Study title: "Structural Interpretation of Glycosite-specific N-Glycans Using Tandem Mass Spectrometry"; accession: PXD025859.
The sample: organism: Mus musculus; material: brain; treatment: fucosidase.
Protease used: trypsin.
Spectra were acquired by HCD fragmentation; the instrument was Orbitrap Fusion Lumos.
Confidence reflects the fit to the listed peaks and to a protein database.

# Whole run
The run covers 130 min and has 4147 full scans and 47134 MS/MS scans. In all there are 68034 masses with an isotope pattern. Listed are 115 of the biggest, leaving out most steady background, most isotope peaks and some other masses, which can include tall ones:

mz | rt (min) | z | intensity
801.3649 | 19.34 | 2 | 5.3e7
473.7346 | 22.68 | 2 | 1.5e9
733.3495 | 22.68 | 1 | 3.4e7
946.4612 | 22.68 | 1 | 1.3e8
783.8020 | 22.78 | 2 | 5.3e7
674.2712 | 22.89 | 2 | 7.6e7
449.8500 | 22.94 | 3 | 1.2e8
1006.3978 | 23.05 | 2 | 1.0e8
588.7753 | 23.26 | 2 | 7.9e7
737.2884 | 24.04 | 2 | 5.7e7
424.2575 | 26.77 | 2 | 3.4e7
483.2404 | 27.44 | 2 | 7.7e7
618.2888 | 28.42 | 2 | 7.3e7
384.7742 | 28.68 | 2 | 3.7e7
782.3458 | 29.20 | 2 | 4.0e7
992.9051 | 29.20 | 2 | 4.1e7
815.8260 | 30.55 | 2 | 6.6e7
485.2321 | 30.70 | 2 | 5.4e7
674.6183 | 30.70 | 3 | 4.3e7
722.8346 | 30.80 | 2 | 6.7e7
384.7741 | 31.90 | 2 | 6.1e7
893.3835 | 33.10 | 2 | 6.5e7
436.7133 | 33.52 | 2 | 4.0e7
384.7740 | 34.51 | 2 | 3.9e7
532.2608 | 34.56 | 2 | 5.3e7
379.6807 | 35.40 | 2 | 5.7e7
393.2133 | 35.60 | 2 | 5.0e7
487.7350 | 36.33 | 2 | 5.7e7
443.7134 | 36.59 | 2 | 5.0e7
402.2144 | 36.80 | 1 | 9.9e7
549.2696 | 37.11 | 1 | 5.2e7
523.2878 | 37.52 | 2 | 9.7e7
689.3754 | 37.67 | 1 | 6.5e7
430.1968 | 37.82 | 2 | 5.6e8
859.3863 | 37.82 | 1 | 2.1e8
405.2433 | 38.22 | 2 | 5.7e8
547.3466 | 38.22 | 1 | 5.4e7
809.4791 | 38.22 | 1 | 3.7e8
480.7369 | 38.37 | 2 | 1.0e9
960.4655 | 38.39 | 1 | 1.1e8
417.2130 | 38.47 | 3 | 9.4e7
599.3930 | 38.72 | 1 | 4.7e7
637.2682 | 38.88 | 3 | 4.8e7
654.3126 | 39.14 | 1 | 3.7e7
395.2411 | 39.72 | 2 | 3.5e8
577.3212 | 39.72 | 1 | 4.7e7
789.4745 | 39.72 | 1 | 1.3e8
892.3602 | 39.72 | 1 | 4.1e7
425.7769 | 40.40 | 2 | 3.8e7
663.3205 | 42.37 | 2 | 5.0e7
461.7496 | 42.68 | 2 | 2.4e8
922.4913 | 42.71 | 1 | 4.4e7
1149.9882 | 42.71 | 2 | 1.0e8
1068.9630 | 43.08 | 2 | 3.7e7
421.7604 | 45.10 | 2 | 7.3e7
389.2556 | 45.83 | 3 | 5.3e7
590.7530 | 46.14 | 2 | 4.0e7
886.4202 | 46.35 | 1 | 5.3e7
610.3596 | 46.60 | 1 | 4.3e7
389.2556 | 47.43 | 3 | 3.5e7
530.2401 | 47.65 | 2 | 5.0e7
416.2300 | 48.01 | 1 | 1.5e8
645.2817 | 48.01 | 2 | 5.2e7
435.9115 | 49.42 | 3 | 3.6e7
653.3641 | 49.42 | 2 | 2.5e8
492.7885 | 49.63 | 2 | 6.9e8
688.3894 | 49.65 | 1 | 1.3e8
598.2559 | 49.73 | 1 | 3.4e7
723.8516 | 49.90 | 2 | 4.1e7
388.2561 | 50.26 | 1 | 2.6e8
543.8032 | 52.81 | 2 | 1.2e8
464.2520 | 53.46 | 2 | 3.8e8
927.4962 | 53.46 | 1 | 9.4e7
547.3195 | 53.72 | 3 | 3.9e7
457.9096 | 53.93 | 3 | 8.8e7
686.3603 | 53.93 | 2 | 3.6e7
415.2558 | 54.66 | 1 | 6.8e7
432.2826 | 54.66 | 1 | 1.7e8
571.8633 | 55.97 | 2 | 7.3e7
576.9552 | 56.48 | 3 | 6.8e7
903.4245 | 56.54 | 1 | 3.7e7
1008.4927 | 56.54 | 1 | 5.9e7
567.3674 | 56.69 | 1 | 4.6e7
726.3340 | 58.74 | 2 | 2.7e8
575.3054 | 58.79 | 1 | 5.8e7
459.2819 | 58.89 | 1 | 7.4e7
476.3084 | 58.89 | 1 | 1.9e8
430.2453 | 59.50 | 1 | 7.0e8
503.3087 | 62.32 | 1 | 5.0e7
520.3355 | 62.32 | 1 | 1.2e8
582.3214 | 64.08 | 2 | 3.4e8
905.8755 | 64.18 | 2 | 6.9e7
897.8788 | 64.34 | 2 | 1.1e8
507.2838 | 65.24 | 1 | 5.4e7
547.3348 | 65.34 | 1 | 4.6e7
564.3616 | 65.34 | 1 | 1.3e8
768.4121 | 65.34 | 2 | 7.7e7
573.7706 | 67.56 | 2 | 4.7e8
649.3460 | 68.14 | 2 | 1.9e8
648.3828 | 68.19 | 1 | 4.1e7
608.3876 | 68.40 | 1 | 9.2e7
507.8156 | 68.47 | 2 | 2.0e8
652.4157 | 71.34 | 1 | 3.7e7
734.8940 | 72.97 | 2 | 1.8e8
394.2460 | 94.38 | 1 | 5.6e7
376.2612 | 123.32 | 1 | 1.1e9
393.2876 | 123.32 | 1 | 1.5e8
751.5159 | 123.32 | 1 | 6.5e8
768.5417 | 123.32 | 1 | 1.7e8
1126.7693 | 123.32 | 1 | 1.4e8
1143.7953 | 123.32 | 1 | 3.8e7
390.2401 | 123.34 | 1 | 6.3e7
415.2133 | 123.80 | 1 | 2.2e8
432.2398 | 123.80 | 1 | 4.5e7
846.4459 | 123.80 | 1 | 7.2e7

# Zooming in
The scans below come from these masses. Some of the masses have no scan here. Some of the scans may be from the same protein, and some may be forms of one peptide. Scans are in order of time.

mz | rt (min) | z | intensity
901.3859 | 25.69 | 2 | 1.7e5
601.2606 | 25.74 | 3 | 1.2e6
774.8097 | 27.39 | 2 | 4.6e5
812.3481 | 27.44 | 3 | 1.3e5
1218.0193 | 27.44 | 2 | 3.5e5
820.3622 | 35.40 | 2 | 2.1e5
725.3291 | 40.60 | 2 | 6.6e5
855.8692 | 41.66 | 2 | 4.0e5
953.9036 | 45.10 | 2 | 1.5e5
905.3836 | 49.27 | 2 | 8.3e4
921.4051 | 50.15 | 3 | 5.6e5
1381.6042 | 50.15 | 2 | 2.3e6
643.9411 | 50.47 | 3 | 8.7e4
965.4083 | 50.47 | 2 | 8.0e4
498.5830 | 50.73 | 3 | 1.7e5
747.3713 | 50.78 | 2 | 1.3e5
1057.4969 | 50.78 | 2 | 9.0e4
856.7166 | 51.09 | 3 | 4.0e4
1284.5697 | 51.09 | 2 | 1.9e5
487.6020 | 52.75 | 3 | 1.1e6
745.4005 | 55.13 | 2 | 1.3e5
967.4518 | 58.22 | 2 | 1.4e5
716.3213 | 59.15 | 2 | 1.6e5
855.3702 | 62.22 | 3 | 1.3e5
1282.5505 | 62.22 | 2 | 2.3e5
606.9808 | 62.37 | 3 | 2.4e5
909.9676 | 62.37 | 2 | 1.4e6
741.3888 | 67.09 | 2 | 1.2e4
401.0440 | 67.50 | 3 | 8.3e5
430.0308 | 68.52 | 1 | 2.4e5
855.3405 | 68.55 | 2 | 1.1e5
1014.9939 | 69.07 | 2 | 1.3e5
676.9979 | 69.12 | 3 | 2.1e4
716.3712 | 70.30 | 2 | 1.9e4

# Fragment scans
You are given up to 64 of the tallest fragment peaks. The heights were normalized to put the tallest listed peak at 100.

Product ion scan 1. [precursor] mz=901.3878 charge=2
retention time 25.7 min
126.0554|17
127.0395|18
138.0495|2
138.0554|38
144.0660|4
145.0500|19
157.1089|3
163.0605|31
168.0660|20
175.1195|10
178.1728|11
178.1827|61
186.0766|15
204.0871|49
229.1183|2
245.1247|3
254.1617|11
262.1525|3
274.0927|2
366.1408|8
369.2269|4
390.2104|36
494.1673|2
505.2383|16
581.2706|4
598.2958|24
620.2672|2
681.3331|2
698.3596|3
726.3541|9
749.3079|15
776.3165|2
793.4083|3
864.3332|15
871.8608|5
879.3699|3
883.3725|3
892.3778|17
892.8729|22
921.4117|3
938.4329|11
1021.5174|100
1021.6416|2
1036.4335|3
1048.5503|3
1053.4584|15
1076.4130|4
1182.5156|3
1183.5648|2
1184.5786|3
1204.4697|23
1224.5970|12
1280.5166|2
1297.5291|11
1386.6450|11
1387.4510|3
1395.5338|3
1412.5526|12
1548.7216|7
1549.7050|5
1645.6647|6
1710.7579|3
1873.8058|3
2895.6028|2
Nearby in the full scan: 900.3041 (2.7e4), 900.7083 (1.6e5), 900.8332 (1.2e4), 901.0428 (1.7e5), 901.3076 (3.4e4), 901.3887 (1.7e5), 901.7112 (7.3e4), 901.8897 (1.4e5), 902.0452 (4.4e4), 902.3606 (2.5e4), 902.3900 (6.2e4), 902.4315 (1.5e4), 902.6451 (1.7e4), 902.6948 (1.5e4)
Fragment ions: 175.1195 is y1 | 262.1525 is y2 | 390.2104 is y4 | 505.2383 is y5 | 620.2672 is y6 | 749.3079 is y7 | 864.3332 is y8 | 1076.4130 is y10 | 1204.4697 is y12 | 1645.6647 is y17 | 254.1617 is b2 | 598.2958 is b6 | 726.3541 is b8 | 938.4329 is b10 | 1053.4584 is b11 | 1182.5156 is b12 | 1297.5291 is b13 | 1412.5526 is b14 | 157.1089 is y1-H2O | 245.1247 is y2-NH3 | 581.2706 is b6-NH3 | 921.4117 is b10-NH3 | 1036.4335 is b11-NH3 | 1280.5166 is b13-NH3 | 1395.5338 is b14-NH3 | 698.3596 is a8 | 892.3778 is precursor-H2O^2 | 892.8729 is precursor-NH3^2
Assignment: RPGATDGAPDDEDDGASR
Match confidence: very high, 99%
From: Sodium/calcium exchanger 2 (Slc8a2, Q8K596)

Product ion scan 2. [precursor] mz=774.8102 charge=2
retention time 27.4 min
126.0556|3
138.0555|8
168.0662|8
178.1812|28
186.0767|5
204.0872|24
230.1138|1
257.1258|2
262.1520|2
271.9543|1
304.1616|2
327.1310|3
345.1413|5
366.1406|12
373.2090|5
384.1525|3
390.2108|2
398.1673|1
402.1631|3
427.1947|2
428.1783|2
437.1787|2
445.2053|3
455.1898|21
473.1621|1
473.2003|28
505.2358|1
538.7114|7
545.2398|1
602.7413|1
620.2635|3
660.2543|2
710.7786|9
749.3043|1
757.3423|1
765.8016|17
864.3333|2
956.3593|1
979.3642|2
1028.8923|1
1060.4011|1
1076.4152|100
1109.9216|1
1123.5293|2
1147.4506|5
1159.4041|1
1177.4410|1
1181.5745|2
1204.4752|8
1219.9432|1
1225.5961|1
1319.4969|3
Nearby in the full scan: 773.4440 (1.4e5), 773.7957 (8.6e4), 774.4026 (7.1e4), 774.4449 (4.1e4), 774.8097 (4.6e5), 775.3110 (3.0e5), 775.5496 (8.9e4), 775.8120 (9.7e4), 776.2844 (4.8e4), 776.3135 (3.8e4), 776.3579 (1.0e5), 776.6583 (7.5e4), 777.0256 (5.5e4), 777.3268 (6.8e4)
Relative to scan 1, this peptide measures about 253.16 Da lighter. Recurring here: that scan's y2, y4, y5, y6, y7, y8, y10 and y12. Shifted by that mass: that scan's b6 to 345.1413 (b4 here), b8 to 473.2003 (b6 here), b14 to 1159.4041 (b12 here).
Fragment ions: 262.1520 is y2 | 390.2108 is y4 | 505.2358 is y5 | 620.2635 is y6 | 749.3043 is y7 | 864.3333 is y8 | 979.3642 is y9 | 1076.4152 is y10 | 538.7114 is y10^2 | 1147.4506 is y11 | 1204.4752 is y12 | 602.7413 is y12^2 | 1319.4969 is y13 | 660.2543 is y13^2 | 710.7786 is y14^2 | 230.1138 is b3 | 345.1413 is b4 | 402.1631 is b5 | 473.2003 is b6 | 1159.4041 is b12 | 327.1310 is b4-H2O | 384.1525 is b5-H2O | 455.1898 is b6-H2O | 445.2053 is a6 | 765.8016 is precursor-H2O^2
Assignment: GATDGAPDDEDDGASR
Match confidence: very high, 99%
From: Sodium/calcium exchanger 2 (Slc8a2, Q8K596)

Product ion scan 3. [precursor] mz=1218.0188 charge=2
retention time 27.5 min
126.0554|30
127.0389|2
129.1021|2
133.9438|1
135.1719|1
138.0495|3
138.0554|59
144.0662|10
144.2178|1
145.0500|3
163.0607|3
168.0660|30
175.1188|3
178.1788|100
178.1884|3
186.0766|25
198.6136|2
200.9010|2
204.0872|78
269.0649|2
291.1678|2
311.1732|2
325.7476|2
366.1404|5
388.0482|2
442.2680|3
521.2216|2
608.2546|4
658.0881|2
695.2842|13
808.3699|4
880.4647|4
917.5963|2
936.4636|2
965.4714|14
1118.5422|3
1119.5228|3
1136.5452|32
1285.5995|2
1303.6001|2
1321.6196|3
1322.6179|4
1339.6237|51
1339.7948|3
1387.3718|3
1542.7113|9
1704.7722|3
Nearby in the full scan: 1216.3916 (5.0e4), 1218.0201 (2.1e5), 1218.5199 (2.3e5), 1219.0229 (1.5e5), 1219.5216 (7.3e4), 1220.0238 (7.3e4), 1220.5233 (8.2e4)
Fragment ions: 291.1678 is y3 | 521.2216 is y5 | 608.2546 is y6 | 695.2842 is y7 | 808.3699 is y8 | 442.2680 is b4 | 129.1021 is y1-H2O | 311.1732 is b3-H2O | 138.0554 is HexNAc fragment oxonium | 144.0662 is HexNAc fragment oxonium | 168.0660 is HexNAc-2H2O oxonium | 186.0766 is HexNAc-H2O oxonium | 204.0872 is HexNAc oxonium | 366.1404 is HexHexNAc oxonium | 1136.5452 is Y0 | 1339.6237 is Y1 | 1542.7113 is Y2 | 1704.7722 is Y3
Assignment: ITN[+1298.4760]ISSDDSGK
Match confidence: high, 90%
From: BDNF/NT-3 growth factors receptor (Ntrk2, P15209)

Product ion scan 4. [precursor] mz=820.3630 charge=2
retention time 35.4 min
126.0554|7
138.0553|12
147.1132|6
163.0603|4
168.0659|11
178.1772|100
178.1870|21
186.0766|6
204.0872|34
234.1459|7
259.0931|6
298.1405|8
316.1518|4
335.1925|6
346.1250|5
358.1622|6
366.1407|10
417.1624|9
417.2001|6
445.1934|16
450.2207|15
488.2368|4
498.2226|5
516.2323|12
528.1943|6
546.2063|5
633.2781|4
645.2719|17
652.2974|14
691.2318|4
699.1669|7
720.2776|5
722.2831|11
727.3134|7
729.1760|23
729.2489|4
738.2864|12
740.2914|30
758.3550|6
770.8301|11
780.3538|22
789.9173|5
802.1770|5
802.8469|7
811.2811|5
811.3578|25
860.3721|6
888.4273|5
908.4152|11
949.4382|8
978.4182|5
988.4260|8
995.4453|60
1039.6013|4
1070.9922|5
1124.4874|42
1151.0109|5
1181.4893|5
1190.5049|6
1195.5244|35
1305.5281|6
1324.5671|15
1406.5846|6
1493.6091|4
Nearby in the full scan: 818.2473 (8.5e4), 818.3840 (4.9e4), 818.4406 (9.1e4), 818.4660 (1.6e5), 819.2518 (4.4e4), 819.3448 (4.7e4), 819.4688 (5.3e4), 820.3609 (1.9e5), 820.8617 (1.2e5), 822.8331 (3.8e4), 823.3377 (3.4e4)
Fragment ions: 147.1132 is y1 | 234.1459 is y2 | 335.1925 is y3 | 450.2207 is y4 | 652.2974 is y5 | 780.3538 is y6 | 908.4152 is y7 | 995.4453 is y8 | 498.2226 is y8^2 | 1124.4874 is y9 | 1195.5244 is y10 | 1324.5671 is y11 | 727.3134 is y12^2 | 770.8301 is y13^2 | 316.1518 is b3 | 445.1934 is b4 | 516.2323 is b5 | 645.2719 is b6 | 860.3721 is b8 | 988.4260 is b9 | 1190.5049 is b10 | 1305.5281 is b11 | 1406.5846 is b12 | 1493.6091 is b13 | 978.4182 is y8-NH3 | 298.1405 is b3-H2O | 417.2001 is a4 | 488.2368 is a5 | 811.3578 is precursor-H2O^2 | 259.0931 is EE internal | 346.1250 is SEE internal | 417.1624 is SEEA internal
Assignment: VSEEAESQQW[+15.9949]DTSK
Match confidence: high, 90%
From: Spectrin beta chain, non-erythrocytic 1 (Sptbn1, Q62261)

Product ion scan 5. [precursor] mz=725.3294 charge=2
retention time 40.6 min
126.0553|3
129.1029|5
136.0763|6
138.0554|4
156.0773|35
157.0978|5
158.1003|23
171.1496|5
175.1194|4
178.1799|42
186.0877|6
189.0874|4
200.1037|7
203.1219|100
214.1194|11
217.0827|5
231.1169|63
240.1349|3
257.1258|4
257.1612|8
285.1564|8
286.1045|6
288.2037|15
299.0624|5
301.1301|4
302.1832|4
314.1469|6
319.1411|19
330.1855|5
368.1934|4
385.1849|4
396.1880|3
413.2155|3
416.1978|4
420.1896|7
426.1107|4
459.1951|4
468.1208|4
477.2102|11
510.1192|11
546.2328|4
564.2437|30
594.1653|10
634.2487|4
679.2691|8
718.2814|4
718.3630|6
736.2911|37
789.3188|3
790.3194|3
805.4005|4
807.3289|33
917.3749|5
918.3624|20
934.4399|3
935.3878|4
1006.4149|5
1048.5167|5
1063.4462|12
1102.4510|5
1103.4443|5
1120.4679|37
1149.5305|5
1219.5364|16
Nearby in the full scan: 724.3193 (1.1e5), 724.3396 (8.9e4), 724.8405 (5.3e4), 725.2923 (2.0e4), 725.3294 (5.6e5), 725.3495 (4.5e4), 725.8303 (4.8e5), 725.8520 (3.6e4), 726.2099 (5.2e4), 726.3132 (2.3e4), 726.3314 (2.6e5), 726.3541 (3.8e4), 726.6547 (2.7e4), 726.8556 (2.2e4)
Fragment ions: 156.0773 is y1 | 319.1411 is y2 | 420.1896 is y3 | 477.2102 is y4 | 564.2437 is y5 | 679.2691 is y6 | 736.2911 is y7 | 807.3289 is y8 | 935.3878 is y9 | 1063.4462 is y11 | 1120.4679 is y12 | 1219.5364 is y13 | 231.1169 is b2 | 330.1855 is b3 | 301.1301 is y2-H2O | 459.1951 is y4-H2O | 546.2328 is y5-H2O | 718.2814 is y7-H2O | 789.3188 is y8-H2O | 917.3749 is y9-H2O | 918.3624 is y9-NH3 | 1102.4510 is y12-H2O | 1103.4443 is y12-NH3 | 203.1219 is a2 | 129.1029 is VG-CO internal | 157.0978 is VG internal | 186.0877 is GGA internal | 200.1037 is AQ internal | 214.1194 is VGG internal | 257.1258 is GAQ internal | 285.1564 is VGGA internal | 314.1469 is GGAQ internal | 136.0763 is Imm-Y
Assignment: MVVGGAQAGDSGTYH
Match confidence: very high, 99%
From: Immunoglobulin superfamily member 8 (Igsf8, Q8R366)

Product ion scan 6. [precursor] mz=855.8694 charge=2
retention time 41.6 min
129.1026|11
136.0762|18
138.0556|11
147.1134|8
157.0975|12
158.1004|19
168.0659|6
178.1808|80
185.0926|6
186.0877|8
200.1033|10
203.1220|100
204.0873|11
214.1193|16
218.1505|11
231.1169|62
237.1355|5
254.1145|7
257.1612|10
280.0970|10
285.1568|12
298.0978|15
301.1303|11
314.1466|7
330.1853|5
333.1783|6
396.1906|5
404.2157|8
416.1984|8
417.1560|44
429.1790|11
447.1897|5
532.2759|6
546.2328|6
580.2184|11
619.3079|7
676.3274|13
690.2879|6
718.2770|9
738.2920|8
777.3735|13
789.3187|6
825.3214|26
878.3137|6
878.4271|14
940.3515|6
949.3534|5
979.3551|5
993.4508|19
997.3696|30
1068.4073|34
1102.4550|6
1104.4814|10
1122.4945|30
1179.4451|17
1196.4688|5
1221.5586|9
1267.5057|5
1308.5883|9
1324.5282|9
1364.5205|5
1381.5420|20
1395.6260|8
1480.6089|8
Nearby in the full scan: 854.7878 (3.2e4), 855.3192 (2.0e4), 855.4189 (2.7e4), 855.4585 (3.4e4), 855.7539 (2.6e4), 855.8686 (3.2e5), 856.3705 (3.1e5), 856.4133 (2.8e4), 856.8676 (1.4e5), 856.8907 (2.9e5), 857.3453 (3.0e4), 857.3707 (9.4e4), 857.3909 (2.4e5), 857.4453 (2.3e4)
Compared with scan 5, this peptide measures about 261.08 Da heavier. The peaks in common include that scan's b2 and b3. Moved by the same mass: scan 5's y1 to 417.1560 (y3 here), y2 to 580.2184 (y4 here), y4 to 738.2920 (y6 here), y5 to 825.3214 (y7 here), y6 to 940.3515 (y8 here).
Fragment ions: 280.0970 is y2 | 417.1560 is y3 | 580.2184 is y4 | 738.2920 is y6 | 825.3214 is y7 | 940.3515 is y8 | 997.3696 is y9 | 1068.4073 is y10 | 1196.4688 is y11 | 1267.5057 is y12 | 1324.5282 is y13 | 1381.5420 is y14 | 1480.6089 is y15 | 231.1169 is b2 | 330.1853 is b3 | 979.3551 is y9-H2O | 1179.4451 is y11-NH3 | 1364.5205 is y14-NH3 | 203.1220 is a2 | 129.1026 is VG-CO internal | 157.0975 is VG internal | 186.0877 is GGA internal | 200.1033 is AQ internal | 214.1193 is VGG internal | 285.1568 is VGGA internal | 298.0978 is HC[+57.0215] internal | 301.1303 is YH internal | 314.1466 is GGAQ internal | 136.0762 is Imm-Y
Assignment: MVVGGAQAGDSGTYHC[+57.0215]T
Match confidence: very high, 99%
From: Immunoglobulin superfamily member 8 (Igsf8, Q8R366)

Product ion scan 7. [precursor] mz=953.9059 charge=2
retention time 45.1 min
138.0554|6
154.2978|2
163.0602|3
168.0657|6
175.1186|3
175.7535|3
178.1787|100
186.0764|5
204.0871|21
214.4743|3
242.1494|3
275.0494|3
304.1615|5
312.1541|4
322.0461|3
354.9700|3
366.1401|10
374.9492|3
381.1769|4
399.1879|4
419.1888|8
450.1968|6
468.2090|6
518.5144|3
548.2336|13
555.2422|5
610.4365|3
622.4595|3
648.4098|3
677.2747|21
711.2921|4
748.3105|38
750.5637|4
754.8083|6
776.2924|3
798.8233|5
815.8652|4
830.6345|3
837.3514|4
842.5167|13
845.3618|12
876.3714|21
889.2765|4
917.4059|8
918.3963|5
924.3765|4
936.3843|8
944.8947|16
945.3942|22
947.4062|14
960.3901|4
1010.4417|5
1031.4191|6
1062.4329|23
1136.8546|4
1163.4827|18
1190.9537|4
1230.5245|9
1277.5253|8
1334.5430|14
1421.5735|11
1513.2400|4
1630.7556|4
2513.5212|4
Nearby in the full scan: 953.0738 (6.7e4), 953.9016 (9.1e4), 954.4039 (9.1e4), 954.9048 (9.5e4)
Fragment ions: 175.1186 is y1 | 304.1615 is y2 | 419.1888 is y3 | 548.2336 is y4 | 677.2747 is y5 | 748.3105 is y6 | 876.3714 is y7 | 947.4062 is y8 | 1062.4329 is y9 | 1163.4827 is y10 | 1277.5253 is y11 | 1334.5430 is y12 | 1421.5735 is y13 | 711.2921 is y13^2 | 754.8083 is y14^2 | 312.1541 is b3 | 399.1879 is b4 | 845.3618 is b9 | 960.3901 is b10 | 1031.4191 is b11 | 1230.5245 is b13 | 381.1769 is b4-H2O | 468.2090 is b5-H2O | 555.2422 is b6-H2O | 944.8947 is precursor-H2O^2 | 945.3942 is precursor-NH3^2
Assignment: [-17.0265]-QLSSSSGNTDAQAEEDER
Match confidence: very high, 99%
From: CAP-Gly domain-containing linker protein 1 (Clip1, Q922J3)

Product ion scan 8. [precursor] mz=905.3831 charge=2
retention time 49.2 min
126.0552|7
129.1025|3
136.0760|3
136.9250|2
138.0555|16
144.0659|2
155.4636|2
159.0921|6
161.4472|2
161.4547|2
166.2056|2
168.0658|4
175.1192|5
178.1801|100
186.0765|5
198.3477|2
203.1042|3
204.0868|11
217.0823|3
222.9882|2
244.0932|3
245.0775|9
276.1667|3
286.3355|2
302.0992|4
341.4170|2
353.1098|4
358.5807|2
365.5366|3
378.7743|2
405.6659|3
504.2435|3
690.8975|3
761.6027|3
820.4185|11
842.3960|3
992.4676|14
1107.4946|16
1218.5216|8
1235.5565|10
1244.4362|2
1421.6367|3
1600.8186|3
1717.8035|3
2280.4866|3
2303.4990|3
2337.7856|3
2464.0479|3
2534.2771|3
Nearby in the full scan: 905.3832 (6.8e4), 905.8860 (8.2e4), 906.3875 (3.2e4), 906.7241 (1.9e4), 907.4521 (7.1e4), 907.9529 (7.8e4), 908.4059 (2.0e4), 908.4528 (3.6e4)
Fragment ions: 175.1192 is y1 | 276.1667 is y2 | 820.4185 is y7 | 992.4676 is y9 | 1107.4946 is y10 | 1235.5565 is y11 | 1421.6367 is y12 | 245.0775 is b2 | 302.0992 is b3 | 1218.5216 is y11-NH3 | 217.0823 is a2 | 159.0921 is Imm-W
Assignment: DEGSWQDGDSSQEITR
Match confidence: very high, 99%
From: 182 kDa tankyrase-1-binding protein (Tnks1bp1, P58871)

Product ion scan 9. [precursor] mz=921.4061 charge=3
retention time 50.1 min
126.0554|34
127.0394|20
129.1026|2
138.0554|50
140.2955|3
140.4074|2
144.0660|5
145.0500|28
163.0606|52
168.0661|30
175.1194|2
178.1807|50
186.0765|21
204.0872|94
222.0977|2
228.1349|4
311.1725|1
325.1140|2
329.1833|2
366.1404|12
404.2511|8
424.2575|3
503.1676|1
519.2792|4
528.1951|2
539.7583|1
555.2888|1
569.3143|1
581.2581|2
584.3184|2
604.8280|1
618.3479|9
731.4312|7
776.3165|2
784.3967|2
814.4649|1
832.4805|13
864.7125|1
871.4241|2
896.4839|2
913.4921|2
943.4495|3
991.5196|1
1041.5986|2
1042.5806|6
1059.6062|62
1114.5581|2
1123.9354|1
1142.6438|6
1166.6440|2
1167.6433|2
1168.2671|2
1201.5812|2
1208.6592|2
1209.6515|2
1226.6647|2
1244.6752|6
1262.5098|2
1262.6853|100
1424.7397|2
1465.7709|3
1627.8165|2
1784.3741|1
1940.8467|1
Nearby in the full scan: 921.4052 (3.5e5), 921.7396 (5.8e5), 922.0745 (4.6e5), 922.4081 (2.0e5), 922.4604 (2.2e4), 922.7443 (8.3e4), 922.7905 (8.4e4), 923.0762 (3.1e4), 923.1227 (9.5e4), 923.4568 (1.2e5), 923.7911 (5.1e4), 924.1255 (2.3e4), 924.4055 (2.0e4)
Fragment ions: 404.2511 is y4 | 519.2792 is y5 | 618.3479 is y6 | 731.4312 is y7 | 832.4805 is y8 | 228.1349 is b2 | 329.1833 is b3 | 129.1026 is y1-H2O | 814.4649 is y8-H2O | 311.1725 is b3-H2O | 424.2575 is b4-H2O | 138.0554 is HexNAc fragment oxonium | 144.0660 is HexNAc fragment oxonium | 168.0661 is HexNAc-2H2O oxonium | 186.0765 is HexNAc-H2O oxonium | 204.0872 is HexNAc oxonium | 366.1404 is HexHexNAc oxonium | 528.1951 is Hex2HexNAc oxonium | 1059.6062 is Y0 | 1262.6853 is Y1 | 1465.7709 is Y2 | 1627.8165 is Y3
Assignment: N[+1702.5813]LTIVDSGLK
Match confidence: high, 90%
From: BDNF/NT-3 growth factors receptor (Ntrk2, P15209)

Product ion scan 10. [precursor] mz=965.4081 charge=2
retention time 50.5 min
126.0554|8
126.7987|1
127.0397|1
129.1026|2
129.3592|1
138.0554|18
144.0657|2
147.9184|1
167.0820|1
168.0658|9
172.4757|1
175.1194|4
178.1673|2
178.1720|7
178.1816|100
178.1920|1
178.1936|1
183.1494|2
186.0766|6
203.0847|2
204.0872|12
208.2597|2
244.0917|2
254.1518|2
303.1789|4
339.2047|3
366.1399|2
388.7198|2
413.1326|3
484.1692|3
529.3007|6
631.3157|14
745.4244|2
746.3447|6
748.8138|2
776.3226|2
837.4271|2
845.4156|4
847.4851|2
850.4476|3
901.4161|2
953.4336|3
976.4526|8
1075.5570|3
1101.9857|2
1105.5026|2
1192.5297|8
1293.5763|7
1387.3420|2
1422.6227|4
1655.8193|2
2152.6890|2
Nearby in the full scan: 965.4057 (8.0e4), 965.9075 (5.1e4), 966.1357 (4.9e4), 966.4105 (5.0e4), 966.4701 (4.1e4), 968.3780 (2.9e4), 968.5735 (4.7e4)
Fragment ions: 175.1194 is y1 | 303.1789 is y2 | 631.3157 is y6 | 746.3447 is y7 | 845.4156 is y8 | 976.4526 is y9 | 1105.5026 is y10 | 1192.5297 is y11 | 1293.5763 is y12 | 1422.6227 is y13 | 203.0847 is b2 | 776.3226 is y14-H2O^2 | 244.0917 is N[+0.9840]GA internal
Assignment: MAGTM[+15.9949]ETSEMVN[+0.9840]GAAEQR
Match confidence: high, 95%
From: Spectrin beta chain, non-erythrocytic 1 (Sptbn1, Q62261)

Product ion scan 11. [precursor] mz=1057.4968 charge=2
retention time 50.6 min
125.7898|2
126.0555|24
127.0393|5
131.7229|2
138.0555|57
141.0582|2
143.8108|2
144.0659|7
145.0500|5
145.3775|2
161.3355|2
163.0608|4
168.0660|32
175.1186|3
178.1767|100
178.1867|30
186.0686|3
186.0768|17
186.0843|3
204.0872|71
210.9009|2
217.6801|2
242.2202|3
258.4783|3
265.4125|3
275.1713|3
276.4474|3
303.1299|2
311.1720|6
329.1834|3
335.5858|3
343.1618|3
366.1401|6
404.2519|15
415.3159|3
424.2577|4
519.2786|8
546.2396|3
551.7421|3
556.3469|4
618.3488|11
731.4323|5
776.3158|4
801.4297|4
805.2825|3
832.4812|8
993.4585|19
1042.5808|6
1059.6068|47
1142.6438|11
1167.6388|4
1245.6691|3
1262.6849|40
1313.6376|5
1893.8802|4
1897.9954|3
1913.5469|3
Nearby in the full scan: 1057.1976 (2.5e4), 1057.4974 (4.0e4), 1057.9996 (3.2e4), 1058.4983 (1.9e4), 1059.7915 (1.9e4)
Fragment ions: 404.2519 is y4 | 519.2786 is y5 | 618.3488 is y6 | 731.4323 is y7 | 832.4812 is y8 | 329.1834 is b3 | 311.1720 is b3-H2O | 424.2577 is b4-H2O | 138.0555 is HexNAc fragment oxonium | 144.0659 is HexNAc fragment oxonium | 168.0660 is HexNAc-2H2O oxonium | 186.0768 is HexNAc-H2O oxonium | 204.0872 is HexNAc oxonium | 366.1401 is HexHexNAc oxonium | 1059.6068 is Y0 | 1262.6849 is Y1
Assignment: N[+1054.3700]LTIVDSGLK
Match confidence: high, 90%
From: BDNF/NT-3 growth factors receptor (Ntrk2, P15209)

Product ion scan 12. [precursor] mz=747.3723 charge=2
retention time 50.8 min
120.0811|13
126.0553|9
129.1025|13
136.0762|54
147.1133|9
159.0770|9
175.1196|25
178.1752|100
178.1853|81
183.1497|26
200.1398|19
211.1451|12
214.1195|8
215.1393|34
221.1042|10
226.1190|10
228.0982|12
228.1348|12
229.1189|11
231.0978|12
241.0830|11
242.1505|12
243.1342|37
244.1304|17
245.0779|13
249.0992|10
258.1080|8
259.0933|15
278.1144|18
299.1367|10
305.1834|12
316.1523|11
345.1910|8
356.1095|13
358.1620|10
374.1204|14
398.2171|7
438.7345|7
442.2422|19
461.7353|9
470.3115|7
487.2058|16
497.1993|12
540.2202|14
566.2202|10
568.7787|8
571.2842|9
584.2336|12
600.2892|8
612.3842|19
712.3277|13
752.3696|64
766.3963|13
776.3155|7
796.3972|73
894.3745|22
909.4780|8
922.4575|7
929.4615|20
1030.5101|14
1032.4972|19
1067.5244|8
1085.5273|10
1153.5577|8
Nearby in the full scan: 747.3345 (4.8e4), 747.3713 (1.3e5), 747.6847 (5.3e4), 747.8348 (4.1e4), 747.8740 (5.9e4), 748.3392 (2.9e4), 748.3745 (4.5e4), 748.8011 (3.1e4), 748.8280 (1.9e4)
Fragment ions: 259.0933 is b2 | 497.1993 is b4 | 584.2336 is b5 | 712.3277 is b6 | 922.4575 is b8 | 461.7353 is b8^2 | 1085.5273 is b9 | 600.2892 is b10^2 | 241.0830 is b2-H2O | 566.2202 is b5-H2O | 1067.5244 is b9-H2O | 231.0978 is a2 | 136.0762 is Imm-Y
Assignment: EETHSKPIYNLY
Match confidence: high, 85%
Other candidates: something unlisted - very low, 15%
From: Ubiquitin carboxyl-terminal hydrolase 32 (Usp32, F8VPZ3)

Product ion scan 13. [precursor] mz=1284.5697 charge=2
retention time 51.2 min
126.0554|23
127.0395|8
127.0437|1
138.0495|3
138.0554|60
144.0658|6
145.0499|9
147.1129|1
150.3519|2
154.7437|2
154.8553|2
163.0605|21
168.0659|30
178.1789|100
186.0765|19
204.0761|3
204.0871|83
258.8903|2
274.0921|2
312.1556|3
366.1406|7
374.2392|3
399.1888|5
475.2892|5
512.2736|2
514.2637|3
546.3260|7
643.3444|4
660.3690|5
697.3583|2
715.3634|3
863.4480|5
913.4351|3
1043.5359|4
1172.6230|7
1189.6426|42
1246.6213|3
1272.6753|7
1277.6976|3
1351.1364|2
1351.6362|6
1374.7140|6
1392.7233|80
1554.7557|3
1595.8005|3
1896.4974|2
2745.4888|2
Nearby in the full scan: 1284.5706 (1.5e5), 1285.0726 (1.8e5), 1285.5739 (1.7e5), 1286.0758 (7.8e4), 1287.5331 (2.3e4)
Fragment ions: 147.1129 is y1 | 374.2392 is y3 | 475.2892 is y4 | 546.3260 is y5 | 660.3690 is y6 | 715.3634 is b7 | 1043.5359 is b10 | 643.3444 is y6-NH3 | 312.1556 is b3-H2O | 399.1888 is b4-H2O | 512.2736 is b5-H2O | 697.3583 is b7-H2O | 913.4351 is b9-NH3 | 138.0554 is HexNAc fragment oxonium | 144.0658 is HexNAc fragment oxonium | 168.0659 is HexNAc-2H2O oxonium | 186.0765 is HexNAc-H2O oxonium | 204.0871 is HexNAc oxonium | 366.1406 is HexHexNAc oxonium | 1189.6426 is Y0 | 1392.7233 is Y1 | 1595.8005 is Y2
Assignment: DTLSIN[+1378.4757]ATNIK
Match confidence: high, 90%
From: Epidermal growth factor receptor (Egfr, Q01279)

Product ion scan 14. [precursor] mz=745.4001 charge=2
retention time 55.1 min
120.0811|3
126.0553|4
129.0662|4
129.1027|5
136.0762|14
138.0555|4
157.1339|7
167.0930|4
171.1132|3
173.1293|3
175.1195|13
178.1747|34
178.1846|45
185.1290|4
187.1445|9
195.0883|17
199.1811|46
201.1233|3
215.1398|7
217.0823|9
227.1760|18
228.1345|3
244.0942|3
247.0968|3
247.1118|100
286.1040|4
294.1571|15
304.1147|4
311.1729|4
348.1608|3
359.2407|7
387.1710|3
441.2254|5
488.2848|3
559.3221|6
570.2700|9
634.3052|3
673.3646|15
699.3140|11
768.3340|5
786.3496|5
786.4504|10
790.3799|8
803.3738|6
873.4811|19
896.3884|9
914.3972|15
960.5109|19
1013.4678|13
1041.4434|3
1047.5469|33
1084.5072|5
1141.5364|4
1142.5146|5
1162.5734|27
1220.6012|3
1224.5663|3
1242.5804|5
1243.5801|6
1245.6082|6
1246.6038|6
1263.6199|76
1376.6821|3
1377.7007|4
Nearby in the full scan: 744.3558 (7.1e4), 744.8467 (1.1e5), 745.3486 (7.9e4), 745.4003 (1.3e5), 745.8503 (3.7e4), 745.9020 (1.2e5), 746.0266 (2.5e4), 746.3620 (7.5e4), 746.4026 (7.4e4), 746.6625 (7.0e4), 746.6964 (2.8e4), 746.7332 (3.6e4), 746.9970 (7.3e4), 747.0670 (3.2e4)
Fragment ions: 175.1195 is y1 | 359.2407 is y3 | 488.2848 is y4 | 559.3221 is y5 | 673.3646 is y6 | 786.4504 is y7 | 873.4811 is y8 | 960.5109 is y9 | 1047.5469 is y10 | 1162.5734 is y11 | 1263.6199 is y12 | 227.1760 is b2 | 1245.6082 is y12-H2O | 1246.6038 is y12-NH3 | 199.1811 is a2 | 157.1339 is AI-CO internal | 173.1293 is SL-CO internal | 185.1290 is AI internal | 187.1445 is IT-CO internal | 201.1233 is SL internal | 215.1398 is IT internal | 217.0823 is TD internal | 228.1345 is LN internal | 286.1040 is TDS-H2O internal | 304.1147 is TDS internal
Assignment: IITDSSSLNAEAIR
Match confidence: very high, 99%
From: Spectrin beta chain, non-erythrocytic 1 (Sptbn1, Q62261)

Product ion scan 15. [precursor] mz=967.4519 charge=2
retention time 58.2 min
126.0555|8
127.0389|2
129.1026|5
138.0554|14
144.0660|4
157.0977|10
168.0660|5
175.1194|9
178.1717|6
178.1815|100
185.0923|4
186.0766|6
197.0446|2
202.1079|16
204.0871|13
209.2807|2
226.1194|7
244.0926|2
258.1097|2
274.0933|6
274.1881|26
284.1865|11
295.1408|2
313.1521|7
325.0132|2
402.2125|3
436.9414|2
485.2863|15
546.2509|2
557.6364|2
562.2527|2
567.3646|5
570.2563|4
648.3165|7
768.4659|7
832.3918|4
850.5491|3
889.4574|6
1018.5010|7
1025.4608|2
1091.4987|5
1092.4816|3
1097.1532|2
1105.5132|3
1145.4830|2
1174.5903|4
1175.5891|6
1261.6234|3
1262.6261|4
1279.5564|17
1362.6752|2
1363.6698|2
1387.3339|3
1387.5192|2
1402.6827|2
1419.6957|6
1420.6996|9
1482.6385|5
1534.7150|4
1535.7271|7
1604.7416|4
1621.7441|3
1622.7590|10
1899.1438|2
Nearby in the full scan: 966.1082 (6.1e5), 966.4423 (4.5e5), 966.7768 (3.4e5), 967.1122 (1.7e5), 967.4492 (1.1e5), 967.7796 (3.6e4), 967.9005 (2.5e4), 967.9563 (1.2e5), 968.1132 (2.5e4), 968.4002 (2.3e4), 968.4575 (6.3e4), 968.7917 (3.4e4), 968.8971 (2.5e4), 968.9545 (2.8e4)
Fragment ions: 175.1194 is y1 | 274.1881 is y2 | 648.3165 is y5 | 889.4574 is y7 | 1018.5010 is y8 | 1174.5903 is y10 | 1261.6234 is y11 | 1362.6752 is y12 | 1419.6957 is y13 | 1534.7150 is y14 | 1621.7441 is y15 | 185.0923 is b2 | 313.1521 is b3 | 295.1408 is b3-H2O | 157.0977 is a2 | 1175.5891 is y10 13C | 1262.6261 is y11 13C | 1363.6698 is y12 13C | 1420.6996 is y13 13C | 1535.7271 is y14 13C
Assignment: SPQSN[+0.9840]GTSGVEQIC[+57.0215]VDVR
Match confidence: low, 40%
Other candidates: something unlisted - low, 60%
From: Neuronal membrane glycoprotein M6-b (Gpm6b, P35803), if the peptide is right

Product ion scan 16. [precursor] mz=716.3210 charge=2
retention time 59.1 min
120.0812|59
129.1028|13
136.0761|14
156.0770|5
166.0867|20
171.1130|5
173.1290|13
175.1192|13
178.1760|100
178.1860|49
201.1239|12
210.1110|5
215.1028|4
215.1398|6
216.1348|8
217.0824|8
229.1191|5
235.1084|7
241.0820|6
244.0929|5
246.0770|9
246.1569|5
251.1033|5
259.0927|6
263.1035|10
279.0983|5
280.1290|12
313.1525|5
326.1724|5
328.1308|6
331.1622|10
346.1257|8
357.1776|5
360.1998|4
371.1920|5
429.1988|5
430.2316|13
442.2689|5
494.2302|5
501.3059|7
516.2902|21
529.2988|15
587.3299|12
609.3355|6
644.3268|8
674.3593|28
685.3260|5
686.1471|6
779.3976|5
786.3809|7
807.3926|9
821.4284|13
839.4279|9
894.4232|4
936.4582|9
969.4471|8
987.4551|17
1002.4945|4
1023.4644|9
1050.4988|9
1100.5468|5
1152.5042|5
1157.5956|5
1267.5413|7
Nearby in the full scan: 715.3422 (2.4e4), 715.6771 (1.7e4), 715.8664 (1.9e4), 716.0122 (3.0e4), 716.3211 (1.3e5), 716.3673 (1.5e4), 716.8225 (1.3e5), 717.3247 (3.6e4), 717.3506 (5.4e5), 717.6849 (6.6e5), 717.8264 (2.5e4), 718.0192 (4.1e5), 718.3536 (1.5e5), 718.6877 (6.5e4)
Fragment ions: 166.0867 is y1 | 280.1290 is y2 | 216.1348 is b2 | 331.1622 is b3 | 430.2316 is b4 | 529.2988 is b5 | 644.3268 is b6 | 807.3926 is b7 | 894.4232 is b8 | 1023.4644 is b9 | 1152.5042 is b10 | 263.1035 is y2-NH3 | 313.1525 is b3-H2O | 501.3059 is a5 | 779.3976 is a7 | 346.1257 is SEE internal | 429.1988 is DVVD internal | 442.2689 is KDVV internal | 120.0812 is Imm-F | 136.0761 is Imm-Y
Assignment: SKDVVDYSEENF
Match confidence: very high, 99%
From: V-type proton ATPase subunit B, brain isoform (Atp6v1b2, P62814)

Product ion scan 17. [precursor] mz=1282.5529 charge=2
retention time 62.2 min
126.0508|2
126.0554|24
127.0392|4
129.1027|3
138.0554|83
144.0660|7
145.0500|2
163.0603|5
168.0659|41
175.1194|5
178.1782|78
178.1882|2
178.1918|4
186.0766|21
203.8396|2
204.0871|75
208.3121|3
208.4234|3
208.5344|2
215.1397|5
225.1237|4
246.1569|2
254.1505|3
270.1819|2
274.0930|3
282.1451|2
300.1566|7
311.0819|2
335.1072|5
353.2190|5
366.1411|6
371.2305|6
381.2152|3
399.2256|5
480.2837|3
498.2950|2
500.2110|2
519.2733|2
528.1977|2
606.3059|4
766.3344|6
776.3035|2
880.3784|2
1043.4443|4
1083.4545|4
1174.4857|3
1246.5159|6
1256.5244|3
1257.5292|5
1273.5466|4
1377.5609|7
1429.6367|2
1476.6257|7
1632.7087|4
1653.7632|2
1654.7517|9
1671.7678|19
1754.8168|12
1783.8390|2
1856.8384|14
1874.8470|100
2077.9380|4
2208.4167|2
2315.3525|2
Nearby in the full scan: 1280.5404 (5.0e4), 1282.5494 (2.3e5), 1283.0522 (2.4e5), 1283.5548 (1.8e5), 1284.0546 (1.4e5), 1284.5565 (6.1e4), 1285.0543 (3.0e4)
Fragment ions: 175.1194 is y1 | 246.1569 is y2 | 519.2733 is y4 | 606.3059 is y5 | 766.3344 is y6 | 880.3784 is y7 | 1043.4443 is y8 | 1174.4857 is y9 | 1273.5466 is y10 | 1429.6367 is y12 | 300.1566 is b3 | 399.2256 is b4 | 498.2950 is b5 | 1256.5244 is y10-NH3 | 225.1237 is b2-H2O | 282.1451 is b3-H2O | 381.2152 is b4-H2O | 480.2837 is b5-H2O | 215.1397 is a2 | 371.2305 is a4 | 138.0554 is HexNAc fragment oxonium | 144.0660 is HexNAc fragment oxonium | 168.0659 is HexNAc-2H2O oxonium | 186.0766 is HexNAc-H2O oxonium | 204.0871 is HexNAc oxonium | 366.1411 is HexHexNAc oxonium | 528.1977 is Hex2HexNAc oxonium | 1671.7678 is Y0 | 1874.8470 is Y1 | 2077.9380 is Y2 | 270.1819 is LGV internal
Assignment: ELGVVMYN[+892.3172]C[+57.0215]SC[+57.0215]LAR
Match confidence: high, 90%
From: 5'-3' exonuclease PLD3 (Pld3, O35405)

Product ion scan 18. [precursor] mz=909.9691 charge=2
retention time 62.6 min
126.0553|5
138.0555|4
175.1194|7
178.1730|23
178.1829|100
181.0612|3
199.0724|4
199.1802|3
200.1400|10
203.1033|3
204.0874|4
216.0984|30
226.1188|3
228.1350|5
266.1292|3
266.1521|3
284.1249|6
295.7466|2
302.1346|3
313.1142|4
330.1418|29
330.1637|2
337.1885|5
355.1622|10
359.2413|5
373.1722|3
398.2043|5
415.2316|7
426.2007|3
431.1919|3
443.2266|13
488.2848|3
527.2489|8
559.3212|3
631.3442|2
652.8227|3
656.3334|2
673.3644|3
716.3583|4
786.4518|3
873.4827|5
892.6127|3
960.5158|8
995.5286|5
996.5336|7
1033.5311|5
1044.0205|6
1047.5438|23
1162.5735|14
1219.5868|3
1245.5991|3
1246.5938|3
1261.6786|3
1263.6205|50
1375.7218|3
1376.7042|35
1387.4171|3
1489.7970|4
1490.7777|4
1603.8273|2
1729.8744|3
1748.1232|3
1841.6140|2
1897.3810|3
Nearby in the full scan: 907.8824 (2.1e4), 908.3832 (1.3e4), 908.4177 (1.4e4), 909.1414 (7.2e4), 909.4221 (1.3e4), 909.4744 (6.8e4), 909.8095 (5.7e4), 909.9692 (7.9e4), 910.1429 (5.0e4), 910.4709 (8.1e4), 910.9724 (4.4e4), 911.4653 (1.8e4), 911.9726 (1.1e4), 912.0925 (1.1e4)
Relative to scan 14, this peptide measures about 329.14 Da heavier. Recurring here: that scan's y5, y6, y7, y8, y9, y10, y11 and y12.
Fragment ions: 175.1194 is y1 | 359.2413 is y3 | 488.2848 is y4 | 559.3212 is y5 | 673.3644 is y6 | 786.4518 is y7 | 873.4827 is y8 | 960.5158 is y9 | 1047.5438 is y10 | 1162.5735 is y11 | 1263.6205 is y12 | 1376.7042 is y13 | 1489.7970 is y14 | 1603.8273 is y15 | 216.0984 is b2 | 330.1418 is b3 | 443.2266 is b4 | 656.3334 is y6-NH3 | 1246.5938 is y12-NH3 | 199.0724 is b2-NH3 | 313.1142 is b3-NH3 | 426.2007 is b4-NH3 | 415.2316 is a4 | 200.1400 is NI-CO internal | 228.1350 is NI internal
Assignment: SQNIITDSSSLNAEAIR
Match confidence: very high, 99%
From: Spectrin beta chain, non-erythrocytic 1 (Sptbn1, Q62261)

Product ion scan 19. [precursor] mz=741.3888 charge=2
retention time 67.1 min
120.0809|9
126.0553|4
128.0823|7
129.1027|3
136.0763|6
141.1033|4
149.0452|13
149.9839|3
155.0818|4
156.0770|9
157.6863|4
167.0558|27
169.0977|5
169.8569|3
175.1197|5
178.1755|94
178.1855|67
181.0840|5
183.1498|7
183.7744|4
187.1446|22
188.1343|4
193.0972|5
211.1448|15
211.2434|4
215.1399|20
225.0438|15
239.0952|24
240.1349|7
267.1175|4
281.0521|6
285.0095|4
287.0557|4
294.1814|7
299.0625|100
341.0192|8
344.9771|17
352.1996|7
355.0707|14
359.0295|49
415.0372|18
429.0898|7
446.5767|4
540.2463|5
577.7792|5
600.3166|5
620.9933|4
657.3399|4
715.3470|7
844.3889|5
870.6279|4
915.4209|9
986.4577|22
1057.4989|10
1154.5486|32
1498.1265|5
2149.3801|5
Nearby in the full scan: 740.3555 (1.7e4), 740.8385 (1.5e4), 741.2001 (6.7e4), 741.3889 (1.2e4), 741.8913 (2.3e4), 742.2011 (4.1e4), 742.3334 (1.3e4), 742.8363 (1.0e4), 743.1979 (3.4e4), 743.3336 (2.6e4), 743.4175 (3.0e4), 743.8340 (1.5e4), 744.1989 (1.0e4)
Fragment ions: 175.1197 is y1 | 600.3166 is y4 | 715.3470 is y5 | 844.3889 is y6 | 915.4209 is y7 | 986.4577 is y8 | 1057.4989 is y9 | 1154.5486 is y10 | 577.7792 is y10^2 | 215.1399 is b2 | 187.1446 is a2 | 136.0763 is Imm-Y
Assignment: TILPAAAQ[+0.9840]DVYYR
Match confidence: very high, 99%
From: Dolichyl-diphosphooligosaccharide--protein glycosyltransferase subunit 1 (Rpn1, Q91YQ5)

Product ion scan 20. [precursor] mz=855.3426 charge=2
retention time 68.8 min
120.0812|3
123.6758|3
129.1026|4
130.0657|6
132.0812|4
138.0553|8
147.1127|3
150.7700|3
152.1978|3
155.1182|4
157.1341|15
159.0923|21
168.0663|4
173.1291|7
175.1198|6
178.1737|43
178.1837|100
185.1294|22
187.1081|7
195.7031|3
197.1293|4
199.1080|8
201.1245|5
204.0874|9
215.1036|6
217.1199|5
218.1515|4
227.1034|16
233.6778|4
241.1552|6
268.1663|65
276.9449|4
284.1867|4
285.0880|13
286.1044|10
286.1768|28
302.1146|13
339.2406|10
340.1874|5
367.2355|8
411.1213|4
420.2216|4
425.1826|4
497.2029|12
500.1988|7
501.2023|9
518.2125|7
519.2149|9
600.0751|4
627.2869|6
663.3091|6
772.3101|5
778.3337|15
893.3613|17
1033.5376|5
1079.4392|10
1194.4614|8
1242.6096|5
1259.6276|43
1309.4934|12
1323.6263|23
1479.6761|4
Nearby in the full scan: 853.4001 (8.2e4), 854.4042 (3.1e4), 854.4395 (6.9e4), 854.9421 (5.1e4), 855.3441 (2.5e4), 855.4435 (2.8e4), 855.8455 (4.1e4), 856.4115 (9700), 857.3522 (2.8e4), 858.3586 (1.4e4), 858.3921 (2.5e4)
Fragment ions: 175.1198 is y1 | 420.2216 is y4 | 663.3091 is y6 | 778.3337 is y7 | 893.3613 is y8 | 1079.4392 is y9 | 1194.4614 is y10 | 1309.4934 is y11 | 302.1146 is b2 | 159.0923 is Imm-W
Assignment: WDVDDWDN[+0.9840]ENSSAR
Match confidence: high, 95%
From: Spectrin beta chain, non-erythrocytic 1 (Sptbn1, Q62261)

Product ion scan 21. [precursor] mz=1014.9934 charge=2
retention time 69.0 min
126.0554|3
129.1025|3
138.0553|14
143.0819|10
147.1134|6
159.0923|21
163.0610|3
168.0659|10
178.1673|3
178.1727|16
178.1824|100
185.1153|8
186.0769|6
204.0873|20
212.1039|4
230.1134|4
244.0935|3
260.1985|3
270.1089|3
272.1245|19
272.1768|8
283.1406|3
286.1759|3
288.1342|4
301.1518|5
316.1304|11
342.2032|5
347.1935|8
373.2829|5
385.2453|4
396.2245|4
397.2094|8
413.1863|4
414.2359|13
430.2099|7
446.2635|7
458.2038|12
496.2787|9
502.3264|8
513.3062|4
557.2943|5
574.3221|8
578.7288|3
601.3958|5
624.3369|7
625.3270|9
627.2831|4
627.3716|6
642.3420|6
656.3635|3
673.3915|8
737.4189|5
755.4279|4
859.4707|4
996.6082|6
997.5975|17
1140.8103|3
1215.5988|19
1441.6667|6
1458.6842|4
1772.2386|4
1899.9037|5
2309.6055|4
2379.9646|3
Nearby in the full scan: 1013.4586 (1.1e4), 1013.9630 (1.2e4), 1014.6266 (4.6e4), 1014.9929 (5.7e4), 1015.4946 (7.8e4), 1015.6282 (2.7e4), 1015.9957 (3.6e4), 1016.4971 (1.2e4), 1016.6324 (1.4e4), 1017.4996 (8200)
Fragment ions: 147.1134 is y1 | 347.1935 is y3 | 446.2635 is y4 | 574.3221 is y5 | 673.3915 is y6 | 859.4707 is y7 | 1215.5988 is y11 | 1458.6842 is y13 | 143.0819 is b2 | 272.1245 is b3 | 458.2038 is b4 | 129.1025 is y1-H2O | 557.2943 is y5-NH3 | 656.3635 is y6-NH3 | 1441.6667 is y13-NH3 | 430.2099 is a4 | 270.1089 is PDG internal | 159.0923 is Imm-W
Assignment: AAEWIQDPDGSWVQVAEK
Match confidence: very high, 99%
From: Immunoglobulin superfamily member 8 (Igsf8, Q8R366)

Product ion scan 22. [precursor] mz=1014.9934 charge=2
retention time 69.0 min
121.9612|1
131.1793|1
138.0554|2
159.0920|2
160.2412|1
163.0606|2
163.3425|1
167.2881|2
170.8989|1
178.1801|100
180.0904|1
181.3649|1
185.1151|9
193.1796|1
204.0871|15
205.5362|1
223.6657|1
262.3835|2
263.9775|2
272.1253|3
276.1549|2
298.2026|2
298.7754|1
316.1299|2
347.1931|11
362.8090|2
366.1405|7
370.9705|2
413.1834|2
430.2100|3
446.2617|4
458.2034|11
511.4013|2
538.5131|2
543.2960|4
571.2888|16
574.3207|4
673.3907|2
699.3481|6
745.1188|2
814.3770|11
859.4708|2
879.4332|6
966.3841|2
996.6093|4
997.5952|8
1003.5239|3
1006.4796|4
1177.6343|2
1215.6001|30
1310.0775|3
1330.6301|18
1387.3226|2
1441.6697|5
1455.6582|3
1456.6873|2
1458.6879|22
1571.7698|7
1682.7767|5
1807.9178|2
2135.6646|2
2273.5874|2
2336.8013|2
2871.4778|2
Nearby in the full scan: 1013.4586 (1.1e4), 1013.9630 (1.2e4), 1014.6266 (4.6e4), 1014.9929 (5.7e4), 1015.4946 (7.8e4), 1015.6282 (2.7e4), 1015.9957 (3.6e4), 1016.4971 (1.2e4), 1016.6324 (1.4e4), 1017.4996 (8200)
The same precursor as scan 21 and at about the same time. Recurring here: that scan's b4, y3, y4, y5, y6, y7, y11 and y13.
Fragment ions: 276.1549 is y2 | 347.1931 is y3 | 446.2617 is y4 | 574.3207 is y5 | 673.3907 is y6 | 859.4708 is y7 | 1003.5239 is y9 | 1215.6001 is y11 | 1330.6301 is y12 | 1458.6879 is y13 | 1571.7698 is y14 | 879.4332 is y15^2 | 272.1253 is b3 | 458.2034 is b4 | 571.2888 is b5 | 699.3481 is b6 | 814.3770 is b7 | 1455.6582 is b13 | 1682.7767 is b15 | 1441.6697 is y13-NH3 | 430.2100 is a4 | 543.2960 is a5 | 1006.4796 is precursor-NH3^2 | 316.1299 is EW internal | 159.0920 is Imm-W
Assignment: AAEWIQDPDGSWVQVAEK
Match confidence: very high, 99%
From: Immunoglobulin superfamily member 8 (Igsf8, Q8R366)

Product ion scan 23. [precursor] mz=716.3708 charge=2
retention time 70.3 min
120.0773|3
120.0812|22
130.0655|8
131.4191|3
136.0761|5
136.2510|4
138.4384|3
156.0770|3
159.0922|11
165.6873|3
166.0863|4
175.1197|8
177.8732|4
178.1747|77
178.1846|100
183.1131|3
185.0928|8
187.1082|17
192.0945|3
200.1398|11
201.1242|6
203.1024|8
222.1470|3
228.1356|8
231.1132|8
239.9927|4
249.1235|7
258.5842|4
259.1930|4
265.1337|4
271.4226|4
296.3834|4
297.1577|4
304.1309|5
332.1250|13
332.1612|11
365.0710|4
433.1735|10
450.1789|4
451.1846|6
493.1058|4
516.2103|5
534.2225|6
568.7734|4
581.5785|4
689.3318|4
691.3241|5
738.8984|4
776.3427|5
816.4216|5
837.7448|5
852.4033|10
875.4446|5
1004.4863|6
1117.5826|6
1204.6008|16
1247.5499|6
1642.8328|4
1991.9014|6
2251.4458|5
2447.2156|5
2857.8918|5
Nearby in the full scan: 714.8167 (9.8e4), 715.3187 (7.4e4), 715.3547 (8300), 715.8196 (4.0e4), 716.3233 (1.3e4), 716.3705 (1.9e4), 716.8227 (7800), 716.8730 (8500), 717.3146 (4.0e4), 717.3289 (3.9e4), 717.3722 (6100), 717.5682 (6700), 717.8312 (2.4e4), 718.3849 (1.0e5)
Fragment ions: 175.1197 is y1 | 450.1789 is y3 | 691.3241 is y5 | 875.4446 is y7 | 1004.4863 is y8 | 1117.5826 is y9 | 1204.6008 is y10 | 228.1356 is b2 | 297.1577 is b3-H2O | 200.1398 is a2
Assignment: NLSLEAIQLC[+57.0215]DR
Match confidence: high, 90%
From: Phytanoyl-CoA hydroxylase-interacting protein-like (Phyhipl, Q8BGT8)

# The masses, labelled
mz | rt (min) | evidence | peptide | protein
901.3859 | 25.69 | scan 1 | RPGATDGAPDDEDDGASR | Slc8a2
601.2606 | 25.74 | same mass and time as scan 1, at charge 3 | RPGATDGAPDDEDDGASR | Slc8a2
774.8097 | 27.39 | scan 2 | GATDGAPDDEDDGASR | Slc8a2
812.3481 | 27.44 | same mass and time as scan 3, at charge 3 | ITN[+1298.4760]ISSDDSGK | Ntrk2
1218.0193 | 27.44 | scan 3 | ITN[+1298.4760]ISSDDSGK | Ntrk2
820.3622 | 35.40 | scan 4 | VSEEAESQQW[+15.9949]DTSK | Sptbn1
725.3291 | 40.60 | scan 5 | MVVGGAQAGDSGTYH | Igsf8
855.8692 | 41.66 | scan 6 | MVVGGAQAGDSGTYHC[+57.0215]T | Igsf8
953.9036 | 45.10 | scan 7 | [-17.0265]-QLSSSSGNTDAQAEEDER | Clip1
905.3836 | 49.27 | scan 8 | DEGSWQDGDSSQEITR | Tnks1bp1
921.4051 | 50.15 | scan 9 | N[+1702.5813]LTIVDSGLK | Ntrk2
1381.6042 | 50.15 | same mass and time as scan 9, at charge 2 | N[+1702.5813]LTIVDSGLK | Ntrk2
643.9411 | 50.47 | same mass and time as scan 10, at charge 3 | MAGTM[+15.9949]ETSEMVN[+0.9840]GAAEQR | Sptbn1
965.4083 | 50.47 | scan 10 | MAGTM[+15.9949]ETSEMVN[+0.9840]GAAEQR | Sptbn1
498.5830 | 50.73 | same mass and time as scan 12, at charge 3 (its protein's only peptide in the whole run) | EETHSKPIYNLY | Usp32 (rests on one peptide)
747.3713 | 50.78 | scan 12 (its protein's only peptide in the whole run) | EETHSKPIYNLY | Usp32 (rests on one peptide)
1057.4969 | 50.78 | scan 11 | N[+1054.3700]LTIVDSGLK | Ntrk2
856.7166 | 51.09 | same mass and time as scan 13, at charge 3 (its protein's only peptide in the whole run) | DTLSIN[+1378.4757]ATNIK | Egfr (rests on one peptide)
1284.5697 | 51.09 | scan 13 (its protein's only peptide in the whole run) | DTLSIN[+1378.4757]ATNIK | Egfr (rests on one peptide)
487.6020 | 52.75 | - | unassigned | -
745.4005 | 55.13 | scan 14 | IITDSSSLNAEAIR | Sptbn1
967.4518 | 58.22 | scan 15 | SPQSN[+0.9840]GTSGVEQIC[+57.0215]VDVR (only a guess) | Gpm6b, if the peptide is right
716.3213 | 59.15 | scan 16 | SKDVVDYSEENF | Atp6v1b2
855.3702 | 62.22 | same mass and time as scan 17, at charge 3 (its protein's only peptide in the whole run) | ELGVVMYN[+892.3172]C[+57.0215]SC[+57.0215]LAR | Pld3 (rests on one peptide)
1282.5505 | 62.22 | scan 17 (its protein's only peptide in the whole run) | ELGVVMYN[+892.3172]C[+57.0215]SC[+57.0215]LAR | Pld3 (rests on one peptide)
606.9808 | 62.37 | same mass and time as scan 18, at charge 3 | SQNIITDSSSLNAEAIR | Sptbn1
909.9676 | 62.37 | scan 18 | SQNIITDSSSLNAEAIR | Sptbn1
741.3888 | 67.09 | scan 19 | TILPAAAQ[+0.9840]DVYYR | Rpn1
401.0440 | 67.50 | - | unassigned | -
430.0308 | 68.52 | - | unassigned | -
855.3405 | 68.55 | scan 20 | WDVDDWDN[+0.9840]ENSSAR | Sptbn1
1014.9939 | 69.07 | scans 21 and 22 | AAEWIQDPDGSWVQVAEK | Igsf8
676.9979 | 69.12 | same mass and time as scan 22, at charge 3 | AAEWIQDPDGSWVQVAEK | Igsf8
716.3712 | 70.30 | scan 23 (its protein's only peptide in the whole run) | NLSLEAIQLC[+57.0215]DR | Phyhipl (rests on one peptide)

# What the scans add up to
- Scans 1 and 2: 2 peptides of Sodium/calcium exchanger 2 (Slc8a2, Q8K596). These scans cover residues 378-395 of its 921 residues.
- Scans 3, 9 and 11: 2 peptides of BDNF/NT-3 growth factors receptor (Ntrk2, P15209). These scans cover residues 95-104 and 252-262 of its 821 residues.
- Scans 4, 10, 14, 18 and 20: 5 peptides of Spectrin beta chain, non-erythrocytic 1 (Sptbn1, Q62261). These scans cover residues 25-38, 1548-1564, 2109-2122 and 2140-2157 of its 2363 residues.
- Scans 5, 6, 21 and 22: 3 peptides of Immunoglobulin superfamily member 8 (Igsf8, Q8R366). These scans cover residues 253-287 of its 611 residues.